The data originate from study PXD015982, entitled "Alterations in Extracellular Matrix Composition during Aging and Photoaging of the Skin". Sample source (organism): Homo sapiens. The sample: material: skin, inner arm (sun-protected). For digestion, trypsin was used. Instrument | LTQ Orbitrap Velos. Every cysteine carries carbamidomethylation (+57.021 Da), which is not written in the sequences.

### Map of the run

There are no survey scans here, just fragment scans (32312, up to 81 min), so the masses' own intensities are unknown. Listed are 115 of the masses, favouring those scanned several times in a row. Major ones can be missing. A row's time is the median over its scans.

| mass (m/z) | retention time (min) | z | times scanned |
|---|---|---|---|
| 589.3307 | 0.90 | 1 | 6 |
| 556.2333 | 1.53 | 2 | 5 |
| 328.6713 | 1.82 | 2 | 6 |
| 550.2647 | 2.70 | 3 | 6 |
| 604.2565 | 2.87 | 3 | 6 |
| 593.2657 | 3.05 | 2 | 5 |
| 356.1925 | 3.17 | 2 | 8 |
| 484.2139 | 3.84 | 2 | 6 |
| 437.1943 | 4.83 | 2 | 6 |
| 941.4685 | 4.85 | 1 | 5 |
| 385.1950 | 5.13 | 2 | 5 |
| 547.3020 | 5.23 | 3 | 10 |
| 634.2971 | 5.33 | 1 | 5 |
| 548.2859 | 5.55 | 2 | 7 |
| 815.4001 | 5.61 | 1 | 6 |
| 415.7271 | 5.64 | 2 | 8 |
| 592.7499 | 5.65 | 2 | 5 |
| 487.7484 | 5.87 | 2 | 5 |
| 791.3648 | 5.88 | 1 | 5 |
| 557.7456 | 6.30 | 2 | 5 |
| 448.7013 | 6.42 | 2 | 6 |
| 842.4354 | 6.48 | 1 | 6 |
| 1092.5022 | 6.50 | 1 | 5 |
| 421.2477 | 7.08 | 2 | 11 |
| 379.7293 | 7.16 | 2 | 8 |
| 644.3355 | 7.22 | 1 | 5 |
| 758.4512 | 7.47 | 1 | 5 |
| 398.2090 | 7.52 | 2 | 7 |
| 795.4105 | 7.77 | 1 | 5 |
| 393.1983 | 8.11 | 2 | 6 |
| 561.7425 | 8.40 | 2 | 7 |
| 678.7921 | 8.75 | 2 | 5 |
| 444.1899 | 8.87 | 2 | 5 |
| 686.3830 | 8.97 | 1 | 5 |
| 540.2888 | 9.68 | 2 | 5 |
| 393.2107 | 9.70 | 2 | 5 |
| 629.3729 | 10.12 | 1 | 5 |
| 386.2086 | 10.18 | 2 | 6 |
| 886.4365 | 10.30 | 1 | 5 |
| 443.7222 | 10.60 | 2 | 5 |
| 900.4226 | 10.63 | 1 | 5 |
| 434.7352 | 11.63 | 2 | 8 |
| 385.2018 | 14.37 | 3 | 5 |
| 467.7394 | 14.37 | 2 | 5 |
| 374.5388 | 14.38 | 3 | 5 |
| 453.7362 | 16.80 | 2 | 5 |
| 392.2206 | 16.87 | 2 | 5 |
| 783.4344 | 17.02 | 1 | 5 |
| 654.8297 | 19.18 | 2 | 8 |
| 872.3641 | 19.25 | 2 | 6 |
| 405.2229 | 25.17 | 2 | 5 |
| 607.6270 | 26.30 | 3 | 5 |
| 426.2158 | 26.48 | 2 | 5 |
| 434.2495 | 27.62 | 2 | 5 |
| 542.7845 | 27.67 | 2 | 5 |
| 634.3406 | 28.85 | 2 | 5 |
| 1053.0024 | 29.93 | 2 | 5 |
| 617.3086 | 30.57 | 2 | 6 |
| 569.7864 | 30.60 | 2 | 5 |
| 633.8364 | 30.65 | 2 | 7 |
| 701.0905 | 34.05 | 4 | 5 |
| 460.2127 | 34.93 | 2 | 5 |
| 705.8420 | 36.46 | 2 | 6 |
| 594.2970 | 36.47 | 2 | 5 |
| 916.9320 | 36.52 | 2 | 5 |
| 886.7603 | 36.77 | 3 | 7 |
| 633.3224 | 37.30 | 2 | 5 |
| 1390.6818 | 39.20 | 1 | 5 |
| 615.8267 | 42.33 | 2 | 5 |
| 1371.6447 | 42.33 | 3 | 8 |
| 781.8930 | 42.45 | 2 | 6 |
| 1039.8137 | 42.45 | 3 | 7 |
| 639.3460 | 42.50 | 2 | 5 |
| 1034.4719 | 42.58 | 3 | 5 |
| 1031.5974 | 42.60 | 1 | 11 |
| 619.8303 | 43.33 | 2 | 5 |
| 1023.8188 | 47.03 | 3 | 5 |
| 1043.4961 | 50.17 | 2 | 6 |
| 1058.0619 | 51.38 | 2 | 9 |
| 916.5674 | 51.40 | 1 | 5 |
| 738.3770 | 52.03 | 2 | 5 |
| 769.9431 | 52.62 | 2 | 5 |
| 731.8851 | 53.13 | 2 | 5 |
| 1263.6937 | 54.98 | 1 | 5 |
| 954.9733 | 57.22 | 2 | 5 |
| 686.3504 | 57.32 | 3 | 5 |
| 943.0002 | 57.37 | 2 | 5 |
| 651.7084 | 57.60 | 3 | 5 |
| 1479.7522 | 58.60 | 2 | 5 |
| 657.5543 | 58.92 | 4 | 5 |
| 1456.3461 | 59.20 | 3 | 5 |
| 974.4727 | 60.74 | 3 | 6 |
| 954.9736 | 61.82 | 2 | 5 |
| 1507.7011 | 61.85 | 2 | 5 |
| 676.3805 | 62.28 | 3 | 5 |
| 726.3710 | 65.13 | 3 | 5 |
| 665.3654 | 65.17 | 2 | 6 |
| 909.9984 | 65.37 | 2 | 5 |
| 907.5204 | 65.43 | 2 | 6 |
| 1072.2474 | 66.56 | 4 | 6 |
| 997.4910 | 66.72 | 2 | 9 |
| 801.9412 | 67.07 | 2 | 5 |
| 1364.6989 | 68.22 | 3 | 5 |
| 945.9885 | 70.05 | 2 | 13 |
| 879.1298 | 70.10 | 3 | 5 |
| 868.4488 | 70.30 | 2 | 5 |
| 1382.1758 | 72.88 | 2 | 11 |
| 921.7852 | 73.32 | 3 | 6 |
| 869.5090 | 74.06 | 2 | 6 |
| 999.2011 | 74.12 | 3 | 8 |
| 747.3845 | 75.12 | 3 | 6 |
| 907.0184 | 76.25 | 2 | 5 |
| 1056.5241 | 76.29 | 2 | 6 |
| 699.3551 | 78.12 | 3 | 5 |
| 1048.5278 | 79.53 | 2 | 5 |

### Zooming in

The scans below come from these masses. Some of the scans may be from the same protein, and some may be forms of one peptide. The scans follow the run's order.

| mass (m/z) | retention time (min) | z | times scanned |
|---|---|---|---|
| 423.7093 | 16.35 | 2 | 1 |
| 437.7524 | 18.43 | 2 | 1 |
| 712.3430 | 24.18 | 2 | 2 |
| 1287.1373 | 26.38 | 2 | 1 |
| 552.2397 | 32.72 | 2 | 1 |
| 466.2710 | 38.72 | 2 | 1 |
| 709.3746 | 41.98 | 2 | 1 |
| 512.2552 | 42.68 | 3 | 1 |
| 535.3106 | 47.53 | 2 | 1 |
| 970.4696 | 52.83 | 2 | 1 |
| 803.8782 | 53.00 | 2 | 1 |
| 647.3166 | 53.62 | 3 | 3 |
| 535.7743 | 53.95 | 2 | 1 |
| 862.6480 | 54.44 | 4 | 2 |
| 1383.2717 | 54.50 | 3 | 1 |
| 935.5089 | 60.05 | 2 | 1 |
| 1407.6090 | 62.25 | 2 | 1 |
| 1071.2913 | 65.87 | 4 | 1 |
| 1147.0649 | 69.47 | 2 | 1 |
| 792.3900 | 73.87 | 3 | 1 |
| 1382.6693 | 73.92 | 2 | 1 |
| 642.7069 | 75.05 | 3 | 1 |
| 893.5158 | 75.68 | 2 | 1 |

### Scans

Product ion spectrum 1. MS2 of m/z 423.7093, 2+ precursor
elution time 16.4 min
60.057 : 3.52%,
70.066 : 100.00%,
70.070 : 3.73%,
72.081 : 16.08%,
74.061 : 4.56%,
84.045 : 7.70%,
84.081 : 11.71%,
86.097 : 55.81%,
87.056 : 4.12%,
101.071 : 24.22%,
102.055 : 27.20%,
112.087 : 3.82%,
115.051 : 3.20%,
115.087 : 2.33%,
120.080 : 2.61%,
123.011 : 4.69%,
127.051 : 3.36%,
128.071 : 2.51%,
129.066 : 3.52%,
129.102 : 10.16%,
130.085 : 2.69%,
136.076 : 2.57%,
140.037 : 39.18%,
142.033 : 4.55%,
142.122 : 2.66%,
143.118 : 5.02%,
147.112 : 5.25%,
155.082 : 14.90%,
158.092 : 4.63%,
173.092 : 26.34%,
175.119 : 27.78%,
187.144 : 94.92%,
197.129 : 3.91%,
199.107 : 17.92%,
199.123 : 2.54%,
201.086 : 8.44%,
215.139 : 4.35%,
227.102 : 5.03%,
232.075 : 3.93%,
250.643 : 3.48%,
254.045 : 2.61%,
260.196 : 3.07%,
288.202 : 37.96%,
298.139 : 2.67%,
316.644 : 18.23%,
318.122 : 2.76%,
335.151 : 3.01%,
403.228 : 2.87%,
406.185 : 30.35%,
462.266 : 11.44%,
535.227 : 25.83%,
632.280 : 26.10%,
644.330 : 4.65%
Fragment ions:
| m/z | ion |
|---|---|
| 70.066 | imm P |
| 187.144 | a2 |
| 86.097 | imm L/I |
| 406.185 | y3 |
| 175.119 | y1 |
| 102.055 | imm E |
| 173.092 | int(EA-CO) |
| 632.280 | y5 |
| 535.227 | y4 |
| 316.644 | y5^2 |
| 199.107 | int(PE-CO) |
| 201.086 | int(EA) |
| 84.045 | imm E-H2O |
| 227.102 | int(PE) |
| 158.092 | y1-NH3 |
| 74.061 | a1 |
| 215.139 | b2 |
| 232.075 | int(AC) |
| 197.129 | b2-H2O |
| 112.087 | imm R-NH3 |
| 335.151 | y2 |
| 318.122 | y2-NH3 |
| 298.139 | int(PEA) |
Sequences that fit:
1. TIPEACR | firm, 99%

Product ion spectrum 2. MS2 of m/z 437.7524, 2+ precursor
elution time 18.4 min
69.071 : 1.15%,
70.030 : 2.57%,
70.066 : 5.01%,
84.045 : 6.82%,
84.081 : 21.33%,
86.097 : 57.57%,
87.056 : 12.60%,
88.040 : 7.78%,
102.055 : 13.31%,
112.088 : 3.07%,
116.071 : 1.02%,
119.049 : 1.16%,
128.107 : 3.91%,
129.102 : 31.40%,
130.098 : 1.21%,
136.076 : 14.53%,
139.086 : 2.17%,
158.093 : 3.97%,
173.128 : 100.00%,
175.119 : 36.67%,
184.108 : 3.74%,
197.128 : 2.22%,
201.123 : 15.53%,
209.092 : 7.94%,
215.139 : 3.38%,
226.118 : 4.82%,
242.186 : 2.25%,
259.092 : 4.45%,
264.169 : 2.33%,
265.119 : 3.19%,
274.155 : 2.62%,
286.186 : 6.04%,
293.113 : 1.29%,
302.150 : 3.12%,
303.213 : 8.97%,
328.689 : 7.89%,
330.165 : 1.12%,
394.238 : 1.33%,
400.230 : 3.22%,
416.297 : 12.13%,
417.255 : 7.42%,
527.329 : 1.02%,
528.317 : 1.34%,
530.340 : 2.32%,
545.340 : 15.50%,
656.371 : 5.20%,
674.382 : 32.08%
Fragment ions:
| m/z | ion |
|---|---|
| 173.128 | a2 |
| 86.097 | imm L/I |
| 175.119 | y1 |
| 674.382 | y5 |
| 84.081 | imm K-NH3 |
| 201.123 | b2 |
| 545.340 | y4 |
| 102.055 | imm E |
| 416.297 | y3 |
| 303.213 | y2 |
| 328.689 | y5-H2O^2 |
| 84.045 | imm E-H2O |
| 286.186 | y2-NH3 |
| 656.371 | y5-H2O |
| 259.092 | int(EE) |
| 158.093 | y1-NH3 |
| 112.088 | imm R-NH3 |
| 264.169 | y4-H2O^2 |
| 242.186 | int(IK) |
| 528.317 | y4-NH3 |
| 330.165 | b3 |
| 527.329 | y4-H2O |
Sequences that fit:
1. TVEEIKR | firm, 98%

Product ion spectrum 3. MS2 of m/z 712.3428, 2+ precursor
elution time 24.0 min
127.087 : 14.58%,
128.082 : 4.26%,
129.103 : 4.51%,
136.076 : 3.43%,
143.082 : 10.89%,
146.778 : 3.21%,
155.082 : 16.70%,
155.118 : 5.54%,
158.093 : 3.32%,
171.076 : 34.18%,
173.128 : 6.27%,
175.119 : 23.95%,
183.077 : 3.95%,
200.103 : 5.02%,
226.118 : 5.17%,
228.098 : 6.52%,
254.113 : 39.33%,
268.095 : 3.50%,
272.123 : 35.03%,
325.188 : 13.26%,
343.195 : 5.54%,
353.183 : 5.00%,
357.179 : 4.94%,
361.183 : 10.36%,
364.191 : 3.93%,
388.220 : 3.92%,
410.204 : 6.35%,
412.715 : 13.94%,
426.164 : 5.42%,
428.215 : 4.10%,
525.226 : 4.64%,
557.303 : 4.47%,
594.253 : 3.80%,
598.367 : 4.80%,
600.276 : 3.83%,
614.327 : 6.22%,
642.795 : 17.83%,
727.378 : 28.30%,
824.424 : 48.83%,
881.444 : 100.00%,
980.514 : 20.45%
Fragment ions:
| m/z | ion |
|---|---|
| 881.444 | y9 |
| 824.424 | y8 |
| 254.113 | int(P(+15.99)GT-H2O) |
| 272.123 | int(P(+15.99)GT) |
| 171.076 | int(P(+15.99)G) |
| 727.378 | y7 |
| 175.119 | y1 |
| 980.514 | y10 |
| 155.082 | int(GP) |
| 127.087 | int(GP-CO) |
| 412.715 | y8^2 |
| 143.082 | int(P(+15.99)G-CO) |
| 361.183 | y3 |
| 614.327 | y6 |
| 426.164 | b5-H2O |
| 525.226 | b6-H2O |
| 557.303 | y5 |
| 428.215 | int(P(+15.99)GTVG) |
| 364.191 | y7^2 |
| 268.095 | b3-H2O |
| 158.093 | y1-NH3 |
Sequences that fit:
1. GDP(+15.99)GTVGPP(+15.99)GPVGER | fair, 70%

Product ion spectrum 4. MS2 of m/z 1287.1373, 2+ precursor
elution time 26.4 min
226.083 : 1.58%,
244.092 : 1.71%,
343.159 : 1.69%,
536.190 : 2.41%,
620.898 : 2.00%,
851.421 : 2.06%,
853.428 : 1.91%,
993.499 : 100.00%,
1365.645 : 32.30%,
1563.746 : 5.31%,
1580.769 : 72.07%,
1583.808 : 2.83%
Fragment ions:
| m/z | ion |
|---|---|
| 993.499 | y8 |
| 1580.769 | b14 |
| 1563.746 | b14-NH3 |
| 851.421 | b7-NH3 |
| 853.428 | y15^2 |
Sequences that fit:
1. KYNIMAFNAADKVNFATWNQAR | tentative, 60%

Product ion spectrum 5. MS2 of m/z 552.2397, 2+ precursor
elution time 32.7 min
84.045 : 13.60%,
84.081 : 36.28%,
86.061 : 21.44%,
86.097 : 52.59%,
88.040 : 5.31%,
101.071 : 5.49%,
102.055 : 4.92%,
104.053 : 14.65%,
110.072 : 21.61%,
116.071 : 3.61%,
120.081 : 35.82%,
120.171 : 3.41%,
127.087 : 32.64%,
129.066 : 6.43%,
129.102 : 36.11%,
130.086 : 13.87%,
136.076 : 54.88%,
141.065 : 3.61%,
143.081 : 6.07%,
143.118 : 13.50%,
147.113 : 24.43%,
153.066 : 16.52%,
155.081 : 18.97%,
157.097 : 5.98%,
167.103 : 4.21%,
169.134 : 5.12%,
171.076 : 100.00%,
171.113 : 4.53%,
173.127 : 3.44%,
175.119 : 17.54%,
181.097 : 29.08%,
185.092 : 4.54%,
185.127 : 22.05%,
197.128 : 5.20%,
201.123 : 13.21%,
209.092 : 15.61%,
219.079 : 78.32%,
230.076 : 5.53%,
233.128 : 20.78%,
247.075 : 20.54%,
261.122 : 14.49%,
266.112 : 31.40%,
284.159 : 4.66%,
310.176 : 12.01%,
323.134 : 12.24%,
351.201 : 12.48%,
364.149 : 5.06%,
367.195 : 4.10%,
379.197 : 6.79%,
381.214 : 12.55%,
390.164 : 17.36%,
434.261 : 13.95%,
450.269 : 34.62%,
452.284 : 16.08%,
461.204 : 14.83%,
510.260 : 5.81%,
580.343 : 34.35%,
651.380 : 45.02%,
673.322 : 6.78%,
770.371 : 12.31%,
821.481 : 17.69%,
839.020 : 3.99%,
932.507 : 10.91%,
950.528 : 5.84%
Fragment ions:
| m/z | ion |
|---|---|
| 219.079 | a2 |
| 136.076 | imm Y |
| 84.081 | imm K-NH3 |
| 129.102 | y1-H2O |
| 147.113 | y1 |
| 247.075 | b2 |
| 390.164 | int(PYE) |
| 461.204 | int(PYEA) |
| 104.053 | imm M |
| 130.086 | y1-NH3 |
| 84.045 | imm E-H2O |
| 381.214 | y3 |
| 770.371 | y6 |
| 310.176 | y2 |
| 673.322 | y5 |
| 510.260 | y4 |
| 88.040 | a1 |
| 364.149 | int(YEA) |
| 102.055 | imm E |
Sequences that fit:
1. DMSPYEAYK | firm, 99%

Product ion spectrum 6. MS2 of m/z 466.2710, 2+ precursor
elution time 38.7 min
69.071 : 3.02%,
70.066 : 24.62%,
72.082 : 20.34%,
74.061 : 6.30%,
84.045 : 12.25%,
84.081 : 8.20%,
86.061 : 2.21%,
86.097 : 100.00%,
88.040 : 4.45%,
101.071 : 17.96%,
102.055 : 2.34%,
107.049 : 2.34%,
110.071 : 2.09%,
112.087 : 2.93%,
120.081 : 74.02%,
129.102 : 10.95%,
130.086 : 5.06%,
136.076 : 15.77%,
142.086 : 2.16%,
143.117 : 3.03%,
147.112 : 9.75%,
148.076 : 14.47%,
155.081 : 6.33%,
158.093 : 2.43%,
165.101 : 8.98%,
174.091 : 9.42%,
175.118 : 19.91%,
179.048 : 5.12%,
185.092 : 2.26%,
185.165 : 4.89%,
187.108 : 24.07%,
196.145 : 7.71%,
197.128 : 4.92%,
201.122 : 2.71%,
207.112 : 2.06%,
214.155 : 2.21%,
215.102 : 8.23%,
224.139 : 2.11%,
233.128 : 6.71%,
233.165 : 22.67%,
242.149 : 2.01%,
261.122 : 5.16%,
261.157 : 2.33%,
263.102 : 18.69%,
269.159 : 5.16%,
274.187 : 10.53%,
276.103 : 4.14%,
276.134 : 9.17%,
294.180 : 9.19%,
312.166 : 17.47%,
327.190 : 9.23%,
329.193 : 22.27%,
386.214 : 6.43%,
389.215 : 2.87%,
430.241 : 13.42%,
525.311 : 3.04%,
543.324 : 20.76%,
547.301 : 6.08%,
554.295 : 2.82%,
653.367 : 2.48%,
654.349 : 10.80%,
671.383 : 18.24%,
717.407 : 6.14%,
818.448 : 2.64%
Fragment ions:
| m/z | ion |
|---|---|
| 86.097 | imm L/I |
| 120.081 | imm F |
| 70.066 | imm P |
| 233.165 | a2 |
| 329.193 | y3 |
| 543.324 | y5 |
| 175.118 | y1 |
| 671.383 | y6 |
| 101.071 | imm Q |
| 312.166 | y3-NH3 |
| 430.241 | y4 |
| 84.045 | imm Q-NH3 |
| 654.349 | y6-NH3 |
| 327.190 | y6-H2O^2 |
| 276.134 | int(FQ) |
| 155.081 | int(PG) |
| 74.061 | imm T |
| 525.311 | y5-H2O |
| 112.087 | imm R-NH3 |
| 389.215 | b3 |
| 818.448 | y7 |
| 653.367 | y6-H2O |
| 158.093 | y1-NH3 |
| 261.157 | b2 |
| 214.155 | int(QL-CO) |
| 207.112 | y4-NH3^2 |
| 242.149 | int(QL) |
Sequences that fit:
1. IFQLTPGR | firm, 99%

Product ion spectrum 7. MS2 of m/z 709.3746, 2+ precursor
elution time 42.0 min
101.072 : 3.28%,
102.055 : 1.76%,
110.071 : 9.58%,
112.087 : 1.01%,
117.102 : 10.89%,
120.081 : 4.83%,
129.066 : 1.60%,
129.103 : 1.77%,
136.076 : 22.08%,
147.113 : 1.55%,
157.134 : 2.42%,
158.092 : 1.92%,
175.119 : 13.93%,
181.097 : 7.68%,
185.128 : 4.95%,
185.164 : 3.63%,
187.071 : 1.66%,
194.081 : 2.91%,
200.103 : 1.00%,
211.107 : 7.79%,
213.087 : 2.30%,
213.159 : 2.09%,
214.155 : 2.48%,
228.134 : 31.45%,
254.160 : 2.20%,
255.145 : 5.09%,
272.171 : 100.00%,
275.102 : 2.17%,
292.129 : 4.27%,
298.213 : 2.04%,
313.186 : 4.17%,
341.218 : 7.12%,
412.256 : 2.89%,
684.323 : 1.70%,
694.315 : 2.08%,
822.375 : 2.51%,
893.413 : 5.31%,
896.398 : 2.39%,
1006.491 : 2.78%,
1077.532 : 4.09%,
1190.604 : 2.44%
Fragment ions:
| m/z | ion |
|---|---|
| 272.171 | y2 |
| 228.134 | b2 |
| 136.076 | imm Y |
| 175.119 | y1 |
| 211.107 | b2-NH3 |
| 341.218 | b3 |
| 893.413 | y8 |
| 255.145 | y2-NH3 |
| 185.128 | int(IA) |
| 292.129 | int(QY) |
| 313.186 | int(QIA) |
| 1077.532 | y10 |
| 101.072 | imm Q |
| 412.256 | b4 |
| 1006.491 | y9 |
| 822.375 | y7 |
| 1190.604 | y11 |
| 157.134 | int(IA-CO) |
| 213.087 | int(DP) |
| 254.160 | y2-H2O |
| 694.315 | y6 |
| 298.213 | int(IAL) |
| 158.092 | y1-NH3 |
| 112.087 | imm R-NH3 |
| 200.103 | int(AQ) |
Sequences that fit:
1. VQIALAQYSGDPR | firm, 99%

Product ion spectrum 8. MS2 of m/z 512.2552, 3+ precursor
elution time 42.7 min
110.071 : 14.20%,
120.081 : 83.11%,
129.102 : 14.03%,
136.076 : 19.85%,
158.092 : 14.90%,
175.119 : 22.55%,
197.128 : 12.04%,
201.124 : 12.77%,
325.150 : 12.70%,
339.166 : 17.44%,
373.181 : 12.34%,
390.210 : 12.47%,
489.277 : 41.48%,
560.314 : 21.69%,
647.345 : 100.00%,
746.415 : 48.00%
Fragment ions:
| m/z | ion |
|---|---|
| 647.345 | y6 |
| 746.415 | y7 |
| 489.277 | y4 |
| 175.119 | y1 |
| 560.314 | y5 |
| 158.092 | y1-NH3 |
| 201.124 | int(TV) |
| 390.210 | y3 |
| 373.181 | y3-NH3 |
Sequences that fit:
1. MDSPSATVVSAVQSR | good, 90%

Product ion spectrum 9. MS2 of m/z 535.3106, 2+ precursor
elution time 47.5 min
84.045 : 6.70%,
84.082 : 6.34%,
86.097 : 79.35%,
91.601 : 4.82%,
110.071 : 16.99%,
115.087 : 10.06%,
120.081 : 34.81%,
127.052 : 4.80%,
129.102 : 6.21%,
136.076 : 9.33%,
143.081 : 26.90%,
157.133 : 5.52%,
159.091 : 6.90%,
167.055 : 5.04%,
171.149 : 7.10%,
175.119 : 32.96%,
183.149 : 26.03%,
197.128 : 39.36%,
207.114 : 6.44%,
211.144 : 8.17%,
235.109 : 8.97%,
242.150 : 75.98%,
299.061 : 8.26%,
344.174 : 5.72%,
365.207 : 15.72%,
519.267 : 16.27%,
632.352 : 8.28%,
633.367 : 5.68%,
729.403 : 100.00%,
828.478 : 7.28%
Fragment ions:
| m/z | ion |
|---|---|
| 729.403 | y6 |
| 86.097 | imm L/I |
| 242.150 | b3 |
| 197.128 | int(VP) |
| 175.119 | y1 |
| 143.081 | b2 |
| 183.149 | int(PL-CO) |
| 519.267 | y4 |
| 365.207 | y6^2 |
| 115.087 | a2 |
| 632.352 | y5 |
| 211.144 | int(PL) |
| 828.478 | y7 |
| 159.091 | imm W |
| 344.174 | y2-NH3 |
Sequences that fit:
1. AAVVPLGTWR | firm, 99%

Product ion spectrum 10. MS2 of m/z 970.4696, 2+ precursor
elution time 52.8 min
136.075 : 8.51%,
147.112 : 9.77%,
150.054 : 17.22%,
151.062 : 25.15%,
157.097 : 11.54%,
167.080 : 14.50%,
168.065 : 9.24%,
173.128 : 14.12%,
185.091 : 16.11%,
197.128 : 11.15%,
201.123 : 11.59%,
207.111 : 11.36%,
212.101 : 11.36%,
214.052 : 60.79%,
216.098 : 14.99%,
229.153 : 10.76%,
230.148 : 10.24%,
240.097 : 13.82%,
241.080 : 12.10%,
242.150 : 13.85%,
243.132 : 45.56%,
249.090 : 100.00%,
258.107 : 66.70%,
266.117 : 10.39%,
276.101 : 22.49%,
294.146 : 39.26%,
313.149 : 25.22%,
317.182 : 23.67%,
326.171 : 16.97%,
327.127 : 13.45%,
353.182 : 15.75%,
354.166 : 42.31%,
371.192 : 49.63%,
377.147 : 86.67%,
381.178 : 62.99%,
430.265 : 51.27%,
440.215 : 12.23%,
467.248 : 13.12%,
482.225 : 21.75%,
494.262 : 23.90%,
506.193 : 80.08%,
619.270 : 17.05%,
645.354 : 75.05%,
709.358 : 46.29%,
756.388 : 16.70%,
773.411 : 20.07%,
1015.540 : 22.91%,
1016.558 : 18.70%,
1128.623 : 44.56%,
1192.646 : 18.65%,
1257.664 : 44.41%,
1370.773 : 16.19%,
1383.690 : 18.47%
Fragment ions:
| m/z | ion |
|---|---|
| 249.090 | b2 |
| 377.147 | b3 |
| 506.193 | b4 |
| 645.354 | y6-CH4SO |
| 381.178 | y3 |
| 430.265 | y4-CH4SO |
| 371.192 | int(QEL) |
| 709.358 | y6 |
| 1128.623 | y10-CH4SO |
| 1257.664 | y11-CH4SO |
| 294.146 | y2 |
| 313.149 | b3-CH4SO |
| 494.262 | y4 |
| 317.182 | y3-CH4SO |
| 1015.540 | y9-CH4SO |
| 773.411 | y7-CH4SO |
| 619.270 | b5 |
| 185.091 | b2-CH4SO |
| 353.182 | int(QEL-H2O) |
| 230.148 | y2-CH4SO |
| 147.112 | y1 |
Sequences that fit:
1. TM(+15.99)QELEIELQSQLSM(+15.99)K | firm, 99%

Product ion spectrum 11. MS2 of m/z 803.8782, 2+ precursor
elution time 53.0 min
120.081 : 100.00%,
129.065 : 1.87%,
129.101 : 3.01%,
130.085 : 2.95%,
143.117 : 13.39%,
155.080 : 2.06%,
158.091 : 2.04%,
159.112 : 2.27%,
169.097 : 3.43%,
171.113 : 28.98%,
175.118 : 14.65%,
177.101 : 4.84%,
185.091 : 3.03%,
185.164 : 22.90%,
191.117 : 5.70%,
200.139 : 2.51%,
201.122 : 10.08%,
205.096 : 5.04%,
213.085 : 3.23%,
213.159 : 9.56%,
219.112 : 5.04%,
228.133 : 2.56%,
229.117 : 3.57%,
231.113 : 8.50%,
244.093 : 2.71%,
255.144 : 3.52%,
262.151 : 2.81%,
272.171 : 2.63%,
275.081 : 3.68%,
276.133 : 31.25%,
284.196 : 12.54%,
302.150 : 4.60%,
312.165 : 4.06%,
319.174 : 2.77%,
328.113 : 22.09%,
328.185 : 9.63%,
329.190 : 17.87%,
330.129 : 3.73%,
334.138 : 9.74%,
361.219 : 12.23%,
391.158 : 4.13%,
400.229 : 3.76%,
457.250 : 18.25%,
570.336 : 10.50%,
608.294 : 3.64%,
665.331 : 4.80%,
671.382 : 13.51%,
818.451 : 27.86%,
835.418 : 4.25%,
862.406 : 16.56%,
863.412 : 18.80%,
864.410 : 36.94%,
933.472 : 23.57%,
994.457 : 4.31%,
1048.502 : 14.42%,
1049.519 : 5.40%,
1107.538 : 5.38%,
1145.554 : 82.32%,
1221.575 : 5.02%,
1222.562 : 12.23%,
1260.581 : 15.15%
Fragment ions:
| m/z | ion |
|---|---|
| 120.081 | imm F |
| 1145.554 | y11 |
| 276.133 | b3 |
| 171.113 | int(LG) |
| 818.451 | y8 |
| 933.472 | y9 |
| 328.113 | int(DPD) |
| 457.250 | y5 |
| 329.190 | y3 |
| 1260.581 | y12 |
| 175.118 | y1 |
| 1048.502 | y10 |
| 671.382 | y7 |
| 143.117 | int(LG-CO) |
| 570.336 | y6 |
| 334.138 | int(FAD) |
| 191.117 | int(FA-CO) |
| 219.112 | int(FA) |
| 205.096 | int(GF) |
| 177.101 | int(GF-CO) |
| 391.158 | int(GFAD) |
| 312.165 | y3-NH3 |
| 400.229 | y4 |
| 255.144 | y2-NH3 |
| 213.085 | int(DP) |
| 185.091 | int(DP-CO) |
| 272.171 | y2 |
| 155.080 | int(GP) |
| 158.091 | y1-NH3 |
| 129.065 | b2 |
Sequences that fit:
1. AGFADPDDFTLGAGPR | firm, 99%

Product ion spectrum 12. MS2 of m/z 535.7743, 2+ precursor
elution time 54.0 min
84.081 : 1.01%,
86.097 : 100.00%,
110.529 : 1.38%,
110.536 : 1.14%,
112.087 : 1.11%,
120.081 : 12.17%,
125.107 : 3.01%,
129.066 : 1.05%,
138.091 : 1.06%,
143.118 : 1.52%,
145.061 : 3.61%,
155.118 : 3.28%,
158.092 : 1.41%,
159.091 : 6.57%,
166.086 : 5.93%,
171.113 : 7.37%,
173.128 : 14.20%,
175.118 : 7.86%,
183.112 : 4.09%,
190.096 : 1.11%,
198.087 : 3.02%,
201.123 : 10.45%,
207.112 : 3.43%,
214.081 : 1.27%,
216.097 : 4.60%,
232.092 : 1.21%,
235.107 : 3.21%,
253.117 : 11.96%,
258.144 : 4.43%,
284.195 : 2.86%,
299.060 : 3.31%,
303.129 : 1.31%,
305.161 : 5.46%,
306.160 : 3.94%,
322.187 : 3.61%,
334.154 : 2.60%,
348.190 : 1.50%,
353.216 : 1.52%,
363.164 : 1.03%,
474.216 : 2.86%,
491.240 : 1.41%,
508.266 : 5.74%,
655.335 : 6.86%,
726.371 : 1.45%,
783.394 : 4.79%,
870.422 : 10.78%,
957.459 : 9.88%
Fragment ions:
| m/z | ion |
|---|---|
| 86.097 | imm L/I |
| 173.128 | a2 |
| 120.081 | imm F |
| 870.422 | y7 |
| 201.123 | b2 |
| 957.459 | y8 |
| 175.118 | y1 |
| 655.335 | y4 |
| 159.091 | imm W |
| 508.266 | y3 |
| 305.161 | y2-NH3 |
| 783.394 | y6 |
| 216.097 | int(SGA) |
| 183.112 | b2-H2O |
| 306.160 | int(FW-CO) |
| 145.061 | int(SG) |
| 322.187 | y2 |
| 198.087 | int(SGA-H2O) |
| 334.154 | int(FW) |
| 726.371 | y5 |
| 158.092 | y1-NH3 |
| 491.240 | y3-NH3 |
| 303.129 | int(SSGA) |
| 214.081 | int(SSG-H2O) |
| 232.092 | int(SSG) |
| 112.087 | imm R-NH3 |
| 129.066 | int(GA) |
| 363.164 | int(SGAF) |
Sequences that fit:
1. LSSGAFWFR | firm, 99%

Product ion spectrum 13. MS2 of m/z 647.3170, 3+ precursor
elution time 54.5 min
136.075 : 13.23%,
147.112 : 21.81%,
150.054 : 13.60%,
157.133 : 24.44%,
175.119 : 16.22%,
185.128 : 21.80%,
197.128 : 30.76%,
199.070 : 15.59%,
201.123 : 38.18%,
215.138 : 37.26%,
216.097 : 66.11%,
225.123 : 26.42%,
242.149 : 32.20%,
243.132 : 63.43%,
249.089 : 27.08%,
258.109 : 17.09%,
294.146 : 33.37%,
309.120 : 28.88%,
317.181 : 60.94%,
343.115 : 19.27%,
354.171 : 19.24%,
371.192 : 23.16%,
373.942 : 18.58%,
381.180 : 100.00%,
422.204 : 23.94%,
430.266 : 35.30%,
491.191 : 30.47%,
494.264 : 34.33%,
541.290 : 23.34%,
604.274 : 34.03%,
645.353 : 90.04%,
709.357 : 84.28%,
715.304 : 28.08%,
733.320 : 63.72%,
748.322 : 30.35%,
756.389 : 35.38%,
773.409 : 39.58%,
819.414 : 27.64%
Same neutral mass as scan 10, in a different charge state, but 2 min later. The peaks in common include scan 10's b2, y1, y2, y3, y4 and y6.
Fragment ions:
| m/z | ion |
|---|---|
| 381.180 | y3 |
| 645.353 | y6-CH4SO |
| 709.357 | y6 |
| 317.181 | y3-CH4SO |
| 773.409 | y13-H2O^2 |
| 430.266 | y4-CH4SO |
| 494.264 | y4 |
| 294.146 | y2 |
| 748.322 | b6 |
| 819.414 | y7-H2O |
| 249.089 | b2 |
| 371.192 | int(QEL) |
| 147.112 | y1 |
Sequences that fit:
1. TM(+15.99)QELEIELQSQLSM(+15.99)K | good, 90%

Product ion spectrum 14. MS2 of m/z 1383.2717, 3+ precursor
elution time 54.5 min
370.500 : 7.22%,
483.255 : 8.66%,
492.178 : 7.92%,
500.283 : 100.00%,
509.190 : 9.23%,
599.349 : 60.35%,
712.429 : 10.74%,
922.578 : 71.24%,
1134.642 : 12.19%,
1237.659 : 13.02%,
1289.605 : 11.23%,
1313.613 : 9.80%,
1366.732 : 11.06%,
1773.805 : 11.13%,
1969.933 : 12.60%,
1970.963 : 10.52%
Fragment ions:
| m/z | ion |
|---|---|
| 500.283 | y4 |
| 922.578 | y8 |
| 599.349 | y5 |
| 1237.659 | y11 |
| 1969.933 | y17-CH4SO |
| 1773.805 | y15 |
| 1366.732 | y12 |
| 712.429 | y6 |
| 509.190 | int(PCNH) |
| 483.255 | y4-NH3 |
Sequences that fit:
1. AEGQSCESNPNLGYPCNHVM(+15.99)LSCCEGEEPLIVPEVR | tentative, 60%

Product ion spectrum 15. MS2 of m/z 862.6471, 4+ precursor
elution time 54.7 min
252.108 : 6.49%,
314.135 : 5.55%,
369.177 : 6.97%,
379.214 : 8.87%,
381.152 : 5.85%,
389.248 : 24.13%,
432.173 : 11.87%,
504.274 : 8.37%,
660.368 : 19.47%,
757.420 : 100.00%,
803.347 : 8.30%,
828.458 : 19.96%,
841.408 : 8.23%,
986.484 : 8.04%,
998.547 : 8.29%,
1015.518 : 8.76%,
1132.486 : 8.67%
Fragment ions:
| m/z | ion |
|---|---|
| 757.420 | y7 |
| 389.248 | y3 |
| 828.458 | y8 |
| 660.368 | y6 |
| 379.214 | y7^2 |
| 504.274 | y4 |
| 803.347 | b13^2 |
| 369.177 | int(PGVD) |
| 252.108 | b2 |
| 381.152 | b3 |
Sequences that fit:
1. NHEEEM(+15.99)KEFSSQLAGQVNVEMDAAPGVDLTR | tentative, 60%
2. NHEEEMKEFSSQLAGQVNVEM(+15.99)DAAPGVDLTR | speculative, 30%
The site of the modification is ambiguous.

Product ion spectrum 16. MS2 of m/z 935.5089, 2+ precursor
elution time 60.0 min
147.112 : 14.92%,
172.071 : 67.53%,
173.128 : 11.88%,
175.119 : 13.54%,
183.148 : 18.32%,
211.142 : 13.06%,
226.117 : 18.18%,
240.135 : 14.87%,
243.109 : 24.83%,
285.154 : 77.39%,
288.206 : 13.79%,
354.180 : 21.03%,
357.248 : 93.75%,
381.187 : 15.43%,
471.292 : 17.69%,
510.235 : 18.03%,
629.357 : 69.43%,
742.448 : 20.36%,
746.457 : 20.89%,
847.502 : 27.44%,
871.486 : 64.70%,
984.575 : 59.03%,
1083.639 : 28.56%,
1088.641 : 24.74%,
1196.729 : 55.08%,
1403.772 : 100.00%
Fragment ions:
| m/z | ion |
|---|---|
| 357.248 | y3 |
| 285.154 | b3 |
| 629.357 | y6 |
| 172.071 | b2 |
| 871.486 | y8 |
| 984.575 | y9 |
| 1196.729 | y11 |
| 1083.639 | y10 |
| 243.109 | int(NQ) |
| 742.448 | y7 |
| 183.148 | int(PL-CO) |
| 510.235 | b5-NH3 |
| 471.292 | y4 |
| 381.187 | b4-H2O |
| 147.112 | y1 |
| 211.142 | int(PL) |
Sequences that fit:
1. NGLNQM(+15.99)IVIELGTNPLK | firm, 99%

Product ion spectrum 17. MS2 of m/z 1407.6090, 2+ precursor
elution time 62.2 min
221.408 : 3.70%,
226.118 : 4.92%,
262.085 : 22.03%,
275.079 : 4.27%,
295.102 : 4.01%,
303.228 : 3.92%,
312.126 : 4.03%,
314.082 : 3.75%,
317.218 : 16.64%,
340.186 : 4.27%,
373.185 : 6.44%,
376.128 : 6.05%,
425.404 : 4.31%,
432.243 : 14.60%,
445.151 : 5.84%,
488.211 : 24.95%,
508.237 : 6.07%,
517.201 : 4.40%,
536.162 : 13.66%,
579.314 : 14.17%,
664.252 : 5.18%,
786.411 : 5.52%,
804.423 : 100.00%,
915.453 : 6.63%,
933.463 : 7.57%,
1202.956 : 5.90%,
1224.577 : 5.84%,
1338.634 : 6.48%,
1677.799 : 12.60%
Fragment ions:
| m/z | ion |
|---|---|
| 804.423 | y8 |
| 488.211 | int(PGAFD) |
| 262.085 | b2 |
| 317.218 | y3 |
| 432.243 | y4 |
| 579.314 | y5 |
| 536.162 | b4 |
| 1677.799 | y16 |
| 933.463 | y9 |
| 915.453 | y9-H2O |
| 1338.634 | y13 |
| 373.185 | int(PGAF) |
| 376.128 | b3 |
| 1224.577 | y12 |
| 786.411 | y8-H2O |
| 226.118 | int(PGA) |
| 275.079 | int(NC) |
| 340.186 | int(PLE) |
Sequences that fit:
1. NM(+15.99)NCIEMGGNPLENSGFEPGAFDGLK | good, 90%

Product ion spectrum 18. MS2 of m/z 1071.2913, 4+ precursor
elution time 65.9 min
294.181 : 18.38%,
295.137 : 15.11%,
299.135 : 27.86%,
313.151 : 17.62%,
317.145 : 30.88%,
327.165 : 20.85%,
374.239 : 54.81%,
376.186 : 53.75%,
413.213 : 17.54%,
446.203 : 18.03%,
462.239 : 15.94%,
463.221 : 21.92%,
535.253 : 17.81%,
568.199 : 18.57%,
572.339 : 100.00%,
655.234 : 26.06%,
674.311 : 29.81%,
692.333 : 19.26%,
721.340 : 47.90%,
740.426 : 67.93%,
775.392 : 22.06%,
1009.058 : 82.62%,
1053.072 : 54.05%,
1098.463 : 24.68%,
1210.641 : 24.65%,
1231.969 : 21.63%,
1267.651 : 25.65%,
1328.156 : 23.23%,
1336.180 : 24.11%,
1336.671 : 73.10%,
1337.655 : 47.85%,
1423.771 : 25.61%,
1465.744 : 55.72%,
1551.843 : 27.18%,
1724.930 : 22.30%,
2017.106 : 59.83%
Fragment ions:
| m/z | ion |
|---|---|
| 572.339 | y5 |
| 1009.058 | y19^2 |
| 1336.671 | b12-H2O |
| 740.426 | y7 |
| 2017.106 | y19 |
| 374.239 | y3 |
| 376.186 | b3 |
| 1337.655 | b12-NH3 |
| 317.145 | int(SQT) |
| 674.311 | b6-H2O |
| 299.135 | int(SQT-H2O) |
| 1551.843 | y14 |
| 1267.651 | y24^2 |
| 1423.771 | y13 |
| 1336.180 | y25^2 |
| 463.221 | b4 |
| 692.333 | b6 |
| 294.181 | int(PPV) |
| 313.151 | int(PTN) |
Sequences that fit:
1. DLFSQTLYTVSVSAVHDEGESPPVTAQETTRPVPAPTNLK | good, 90%

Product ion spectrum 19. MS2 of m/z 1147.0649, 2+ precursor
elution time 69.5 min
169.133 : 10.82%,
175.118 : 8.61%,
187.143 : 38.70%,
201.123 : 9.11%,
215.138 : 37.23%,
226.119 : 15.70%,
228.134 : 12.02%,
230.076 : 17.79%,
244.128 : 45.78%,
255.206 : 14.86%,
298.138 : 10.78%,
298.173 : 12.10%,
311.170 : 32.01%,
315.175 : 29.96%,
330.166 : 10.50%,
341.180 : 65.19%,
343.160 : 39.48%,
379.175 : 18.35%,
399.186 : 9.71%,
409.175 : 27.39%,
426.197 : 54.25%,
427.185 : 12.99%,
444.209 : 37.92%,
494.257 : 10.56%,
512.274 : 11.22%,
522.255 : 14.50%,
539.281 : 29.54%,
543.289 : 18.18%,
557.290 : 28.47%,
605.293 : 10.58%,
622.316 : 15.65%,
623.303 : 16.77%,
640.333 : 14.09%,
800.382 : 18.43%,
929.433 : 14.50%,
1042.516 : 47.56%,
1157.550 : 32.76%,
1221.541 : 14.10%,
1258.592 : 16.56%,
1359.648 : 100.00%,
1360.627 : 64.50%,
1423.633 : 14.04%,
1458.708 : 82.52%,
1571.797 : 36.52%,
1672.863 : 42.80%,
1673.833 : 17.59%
Fragment ions:
| m/z | ion |
|---|---|
| 1458.708 | y13-CH4SO |
| 426.197 | b4-H2O |
| 1042.516 | y9-CH4SO |
| 343.160 | int(LDN) |
| 187.143 | a2 |
| 444.209 | b4 |
| 215.138 | b2 |
| 1571.797 | y14-CH4SO |
| 315.175 | y3-CH4SO |
| 539.281 | b5-H2O |
| 557.290 | b5 |
| 379.175 | y3 |
| 543.289 | y5-CH4SO |
| 1258.592 | y11-CH4SO |
| 929.433 | y8-CH4SO |
| 1221.541 | y10 |
| 640.333 | b6-H2O |
| 1423.633 | y12 |
| 427.185 | b4-NH3 |
| 330.166 | b3 |
| 175.118 | y1 |
Sequences that fit:
1. TLDNLTIVTTDLEQEVEGM(+15.99)R | good, 90%

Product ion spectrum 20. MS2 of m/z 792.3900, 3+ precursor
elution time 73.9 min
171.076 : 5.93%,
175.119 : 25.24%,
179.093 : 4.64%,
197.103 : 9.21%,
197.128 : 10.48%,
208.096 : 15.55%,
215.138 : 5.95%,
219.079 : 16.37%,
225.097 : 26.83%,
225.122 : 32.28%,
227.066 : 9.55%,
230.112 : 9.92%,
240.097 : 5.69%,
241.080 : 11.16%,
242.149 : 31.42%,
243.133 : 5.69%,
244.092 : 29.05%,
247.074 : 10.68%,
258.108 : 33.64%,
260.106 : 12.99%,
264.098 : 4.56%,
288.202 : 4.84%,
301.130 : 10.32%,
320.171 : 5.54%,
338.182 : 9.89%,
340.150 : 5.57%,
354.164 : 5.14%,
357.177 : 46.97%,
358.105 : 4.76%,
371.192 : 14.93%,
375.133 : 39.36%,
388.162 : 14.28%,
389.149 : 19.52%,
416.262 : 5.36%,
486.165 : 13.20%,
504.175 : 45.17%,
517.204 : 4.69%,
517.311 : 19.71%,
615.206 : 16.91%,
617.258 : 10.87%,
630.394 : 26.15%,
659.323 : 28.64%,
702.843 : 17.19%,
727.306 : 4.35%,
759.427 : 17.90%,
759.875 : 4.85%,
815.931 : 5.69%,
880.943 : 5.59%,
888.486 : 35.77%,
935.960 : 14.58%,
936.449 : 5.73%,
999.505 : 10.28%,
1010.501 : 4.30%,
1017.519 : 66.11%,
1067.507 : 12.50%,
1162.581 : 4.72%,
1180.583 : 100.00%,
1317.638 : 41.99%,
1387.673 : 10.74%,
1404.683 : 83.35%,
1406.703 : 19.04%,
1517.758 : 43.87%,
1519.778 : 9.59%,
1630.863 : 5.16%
Fragment ions:
| m/z | ion |
|---|---|
| 1180.583 | y9 |
| 1404.683 | y11 |
| 1017.519 | y8 |
| 357.177 | b3 |
| 504.175 | int(DMQE) |
| 1517.758 | y12 |
| 1317.638 | y10 |
| 375.133 | int(QDM) |
| 888.486 | y7 |
| 258.108 | int(QE) |
| 225.122 | b2-NH3 |
| 242.149 | b2 |
| 244.092 | int(QD) |
| 659.323 | y10^2 |
| 225.097 | int(SH) |
| 630.394 | y5 |
| 175.119 | y1 |
| 517.311 | y4 |
| 389.149 | int(MQE) |
| 759.427 | y6 |
| 702.843 | y11^2 |
| 219.079 | int(DM-CO) |
| 371.192 | int(QEI) |
| 935.960 | y15-NH3^2 |
| 388.162 | int(SHY) |
| 260.106 | int(MQ) |
| 1067.507 | y17^2 |
| 247.074 | int(DM) |
| 197.128 | int(LT-H2O) |
| 301.130 | int(HY) |
| 999.505 | y8-H2O |
| 230.112 | int(TQ) |
| 338.182 | int(ISH) |
| 197.103 | int(SH-CO) |
| 215.138 | int(LT) |
| 243.133 | int(EI) |
| 240.097 | int(QE-H2O) |
| 815.931 | y13^2 |
| 340.150 | b3-NH3 |
| 320.171 | int(ISH-H2O) |
| 416.262 | y3 |
| 1630.863 | y13 |
| 288.202 | y2 |
| 1162.581 | y9-H2O |
| 517.204 | int(SHYE) |
| 727.306 | b6-H2O |
Sequences that fit:
1. LQDMQEIISHYEEELTQLR | firm, 99%

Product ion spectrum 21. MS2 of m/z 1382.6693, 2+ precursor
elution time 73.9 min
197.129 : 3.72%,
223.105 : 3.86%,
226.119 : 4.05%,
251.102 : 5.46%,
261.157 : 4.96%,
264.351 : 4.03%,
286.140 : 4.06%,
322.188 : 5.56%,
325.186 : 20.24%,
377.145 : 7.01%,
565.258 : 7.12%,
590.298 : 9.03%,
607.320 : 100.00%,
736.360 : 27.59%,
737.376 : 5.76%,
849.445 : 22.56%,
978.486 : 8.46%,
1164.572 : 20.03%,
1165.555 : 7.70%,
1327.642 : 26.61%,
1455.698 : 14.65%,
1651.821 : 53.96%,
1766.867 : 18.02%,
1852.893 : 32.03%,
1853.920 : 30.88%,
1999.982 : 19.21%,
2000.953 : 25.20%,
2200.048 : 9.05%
Fragment ions:
| m/z | ion |
|---|---|
| 607.320 | y5 |
| 1651.821 | y13 |
| 1852.893 | y15 |
| 736.360 | y6 |
| 1327.642 | y10 |
| 849.445 | y7 |
| 325.186 | int(PVQ) |
| 1164.572 | y9 |
| 1999.982 | y16 |
| 1455.698 | y11 |
| 2200.048 | y18 |
| 590.298 | y5-NH3 |
| 978.486 | y8 |
| 565.258 | b6 |
| 322.188 | y2 |
| 251.102 | int(SY) |
| 286.140 | int(PST) |
| 197.129 | int(PV) |
Sequences that fit:
1. ASYSGVSLFSNPVQYWEIQ(+0.98)PSTFR | firm, 99%

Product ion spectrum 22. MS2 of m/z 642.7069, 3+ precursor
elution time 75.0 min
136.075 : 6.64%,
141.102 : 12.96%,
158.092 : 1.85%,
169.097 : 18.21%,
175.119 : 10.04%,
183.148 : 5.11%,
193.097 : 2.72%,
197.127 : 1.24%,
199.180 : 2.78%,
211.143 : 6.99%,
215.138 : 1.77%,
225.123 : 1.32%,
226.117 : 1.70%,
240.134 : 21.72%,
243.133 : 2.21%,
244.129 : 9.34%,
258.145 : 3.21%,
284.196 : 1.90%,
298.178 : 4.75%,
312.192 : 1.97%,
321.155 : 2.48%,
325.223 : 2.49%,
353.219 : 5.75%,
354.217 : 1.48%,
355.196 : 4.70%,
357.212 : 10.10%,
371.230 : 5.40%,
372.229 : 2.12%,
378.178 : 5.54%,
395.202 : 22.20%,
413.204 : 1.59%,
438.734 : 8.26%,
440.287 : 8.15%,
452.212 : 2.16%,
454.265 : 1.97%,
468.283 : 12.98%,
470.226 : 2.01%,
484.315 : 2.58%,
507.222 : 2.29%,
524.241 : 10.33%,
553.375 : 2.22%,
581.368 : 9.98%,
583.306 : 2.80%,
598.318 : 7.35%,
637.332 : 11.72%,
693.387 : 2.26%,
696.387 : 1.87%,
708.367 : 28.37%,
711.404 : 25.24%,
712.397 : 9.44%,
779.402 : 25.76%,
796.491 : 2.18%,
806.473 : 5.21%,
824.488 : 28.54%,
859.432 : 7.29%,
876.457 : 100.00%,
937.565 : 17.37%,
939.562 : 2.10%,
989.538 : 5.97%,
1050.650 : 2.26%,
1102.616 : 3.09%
Fragment ions:
| m/z | ion |
|---|---|
| 876.457 | y8 |
| 824.488 | b8 |
| 708.367 | y6 |
| 779.402 | y7 |
| 711.404 | b7 |
| 395.202 | y3 |
| 240.134 | int(PAA) |
| 169.097 | int(PA) |
| 937.565 | b9 |
| 468.283 | int(PLSGL) |
| 141.102 | int(PA-CO) |
| 637.332 | y5 |
| 524.241 | y4 |
| 175.119 | y1 |
| 581.368 | int(PLSGLL) |
| 244.129 | b2 |
| 438.734 | y8^2 |
| 598.318 | b6 |
| 859.432 | y8-NH3 |
| 211.143 | int(PL) |
| 136.075 | imm Y |
| 989.538 | y9 |
| 353.219 | int(LPAA) |
| 378.178 | y3-NH3 |
| 371.230 | int(LSGL) |
| 806.473 | b8-H2O |
| 183.148 | int(PL-CO) |
| 298.178 | int(PLS) |
| 355.196 | int(PLSG) |
| 258.145 | int(LSG) |
| 1102.616 | y10 |
| 321.155 | y2-NH3 |
| 507.222 | y4-NH3 |
| 693.387 | b7-H2O |
| 1050.650 | b10 |
| 243.133 | int(LE) |
| 796.491 | a8 |
| 454.265 | b4 |
| 284.196 | int(GLL) |
| 158.092 | y1-NH3 |
| 215.138 | int(LE-CO) |
| 226.117 | b2-H2O |
| 413.204 | int(DPLS) |
| 225.123 | int(LE-H2O) |
Sequences that fit:
1. KDPLSGLLLLPAALEGYR | firm, 99%

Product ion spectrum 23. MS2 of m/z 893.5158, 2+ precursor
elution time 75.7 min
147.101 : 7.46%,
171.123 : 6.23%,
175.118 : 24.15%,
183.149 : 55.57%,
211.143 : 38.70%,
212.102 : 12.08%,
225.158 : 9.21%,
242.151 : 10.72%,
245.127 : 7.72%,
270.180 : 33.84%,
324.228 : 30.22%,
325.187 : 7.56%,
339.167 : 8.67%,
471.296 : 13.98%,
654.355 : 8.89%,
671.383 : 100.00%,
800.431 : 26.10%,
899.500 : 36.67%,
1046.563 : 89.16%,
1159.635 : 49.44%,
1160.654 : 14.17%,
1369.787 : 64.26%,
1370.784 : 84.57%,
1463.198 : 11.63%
Fragment ions:
| m/z | ion |
|---|---|
| 671.383 | y6 |
| 1046.563 | y9 |
| 1370.784 | y12+i |
| 1369.787 | y12 |
| 183.149 | int(PI-CO) |
| 1159.635 | y10 |
| 211.143 | int(PI) |
| 899.500 | y8 |
| 270.180 | b3 |
| 324.228 | int(PIL) |
| 800.431 | y7 |
| 175.118 | y1 |
| 471.296 | int(IFPI) |
| 212.102 | int(PN) |
| 654.355 | y6-NH3 |
| 245.127 | int(FP) |
| 325.187 | int(PNL) |
Sequences that fit:
1. VGIFPILFVEPNLTAR | firm, 99%

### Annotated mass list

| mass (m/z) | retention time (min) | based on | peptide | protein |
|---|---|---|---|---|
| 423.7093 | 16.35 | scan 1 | TIPEACR | FBLN5 |
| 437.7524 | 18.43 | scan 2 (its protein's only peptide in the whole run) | TVEEIKR | LPCAT1 (rests on one peptide) |
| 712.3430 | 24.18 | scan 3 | GDP(+15.99)GTVGPP(+15.99)GPVGER (uncertain) | COL5A2, if the peptide is right |
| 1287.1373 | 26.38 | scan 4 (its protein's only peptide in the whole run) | KYNIMAFNAADKVNFATWNQAR (uncertain) | GTF2F1, if the peptide is right (rests on one peptide) |
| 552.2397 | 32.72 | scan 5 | DMSPYEAYK | EVPL |
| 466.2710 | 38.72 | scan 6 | IFQLTPGR | COL28A1 |
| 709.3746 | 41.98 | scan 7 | VQIALAQYSGDPR | COL12A1 |
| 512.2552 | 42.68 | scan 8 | MDSPSATVVSAVQSR | KRT80 (or a close relative) |
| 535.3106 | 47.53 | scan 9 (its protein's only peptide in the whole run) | AAVVPLGTWR | EBP (rests on one peptide) |
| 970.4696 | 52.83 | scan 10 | TM(+15.99)QELEIELQSQLSM(+15.99)K | KRT15 (or a close relative) |
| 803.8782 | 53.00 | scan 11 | AGFADPDDFTLGAGPR | FAM83H |
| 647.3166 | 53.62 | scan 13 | TM(+15.99)QELEIELQSQLSM(+15.99)K | KRT15 (or a close relative) |
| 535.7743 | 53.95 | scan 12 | LSSGAFWFR | MFAP4 |
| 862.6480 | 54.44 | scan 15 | NHEEEM(+15.99)KEFSSQLAGQVNVEMDAAPGVDLTR (site uncertain) | KRT15 (or a close relative) |
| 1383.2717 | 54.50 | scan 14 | AEGQSCESNPNLGYPCNHVM(+15.99)LSCCEGEEPLIVPEVR (uncertain) | FBLN2, if the peptide is right |
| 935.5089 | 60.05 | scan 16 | NGLNQM(+15.99)IVIELGTNPLK | DCN |
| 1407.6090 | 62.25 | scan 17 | NM(+15.99)NCIEMGGNPLENSGFEPGAFDGLK | BGN |
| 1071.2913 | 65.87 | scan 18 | DLFSQTLYTVSVSAVHDEGESPPVTAQETTRPVPAPTNLK | COL12A1 |
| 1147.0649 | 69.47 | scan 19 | TLDNLTIVTTDLEQEVEGM(+15.99)R | KRT23 (or a close relative) |
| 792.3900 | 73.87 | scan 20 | LQDMQEIISHYEEELTQLR | KRT23 (or a close relative) |
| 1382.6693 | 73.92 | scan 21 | ASYSGVSLFSNPVQYWEIQ(+0.98)PSTFR | DCN |
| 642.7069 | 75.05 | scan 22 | KDPLSGLLLLPAALEGYR | EVPL |
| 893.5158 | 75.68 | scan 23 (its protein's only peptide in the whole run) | VGIFPILFVEPNLTAR | SH3RF2 (rests on one peptide) |

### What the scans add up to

- Scans 5 and 22: 2 peptides of Envoplakin (EVPL, Q92817). These scans cover residues 1696-1704 and 2002-2019 of its 2033 residues.
- Scans 7 and 18: 2 peptides of Collagen alpha-1(XII) chain (COL12A1, Q99715). These scans cover residues 1236-1248 and 1623-1662 of its 3063 residues.
- Scans 10, 13 and 15: 2 peptides of Keratin, type I cytoskeletal 15 (KRT15, P19012). These scans cover residues 243-273 and 328-343 of its 456 residues.
- Scans 16 and 21: 2 peptides of Decorin (DCN, P07585). These scans cover residues 171-187 and 322-345 of its 359 residues.
- Scans 19 and 20: 2 peptides of Keratin, type I cytoskeletal 23 (KRT23, Q9C075). These scans cover residues 181-200 and 326-344 of its 422 residues.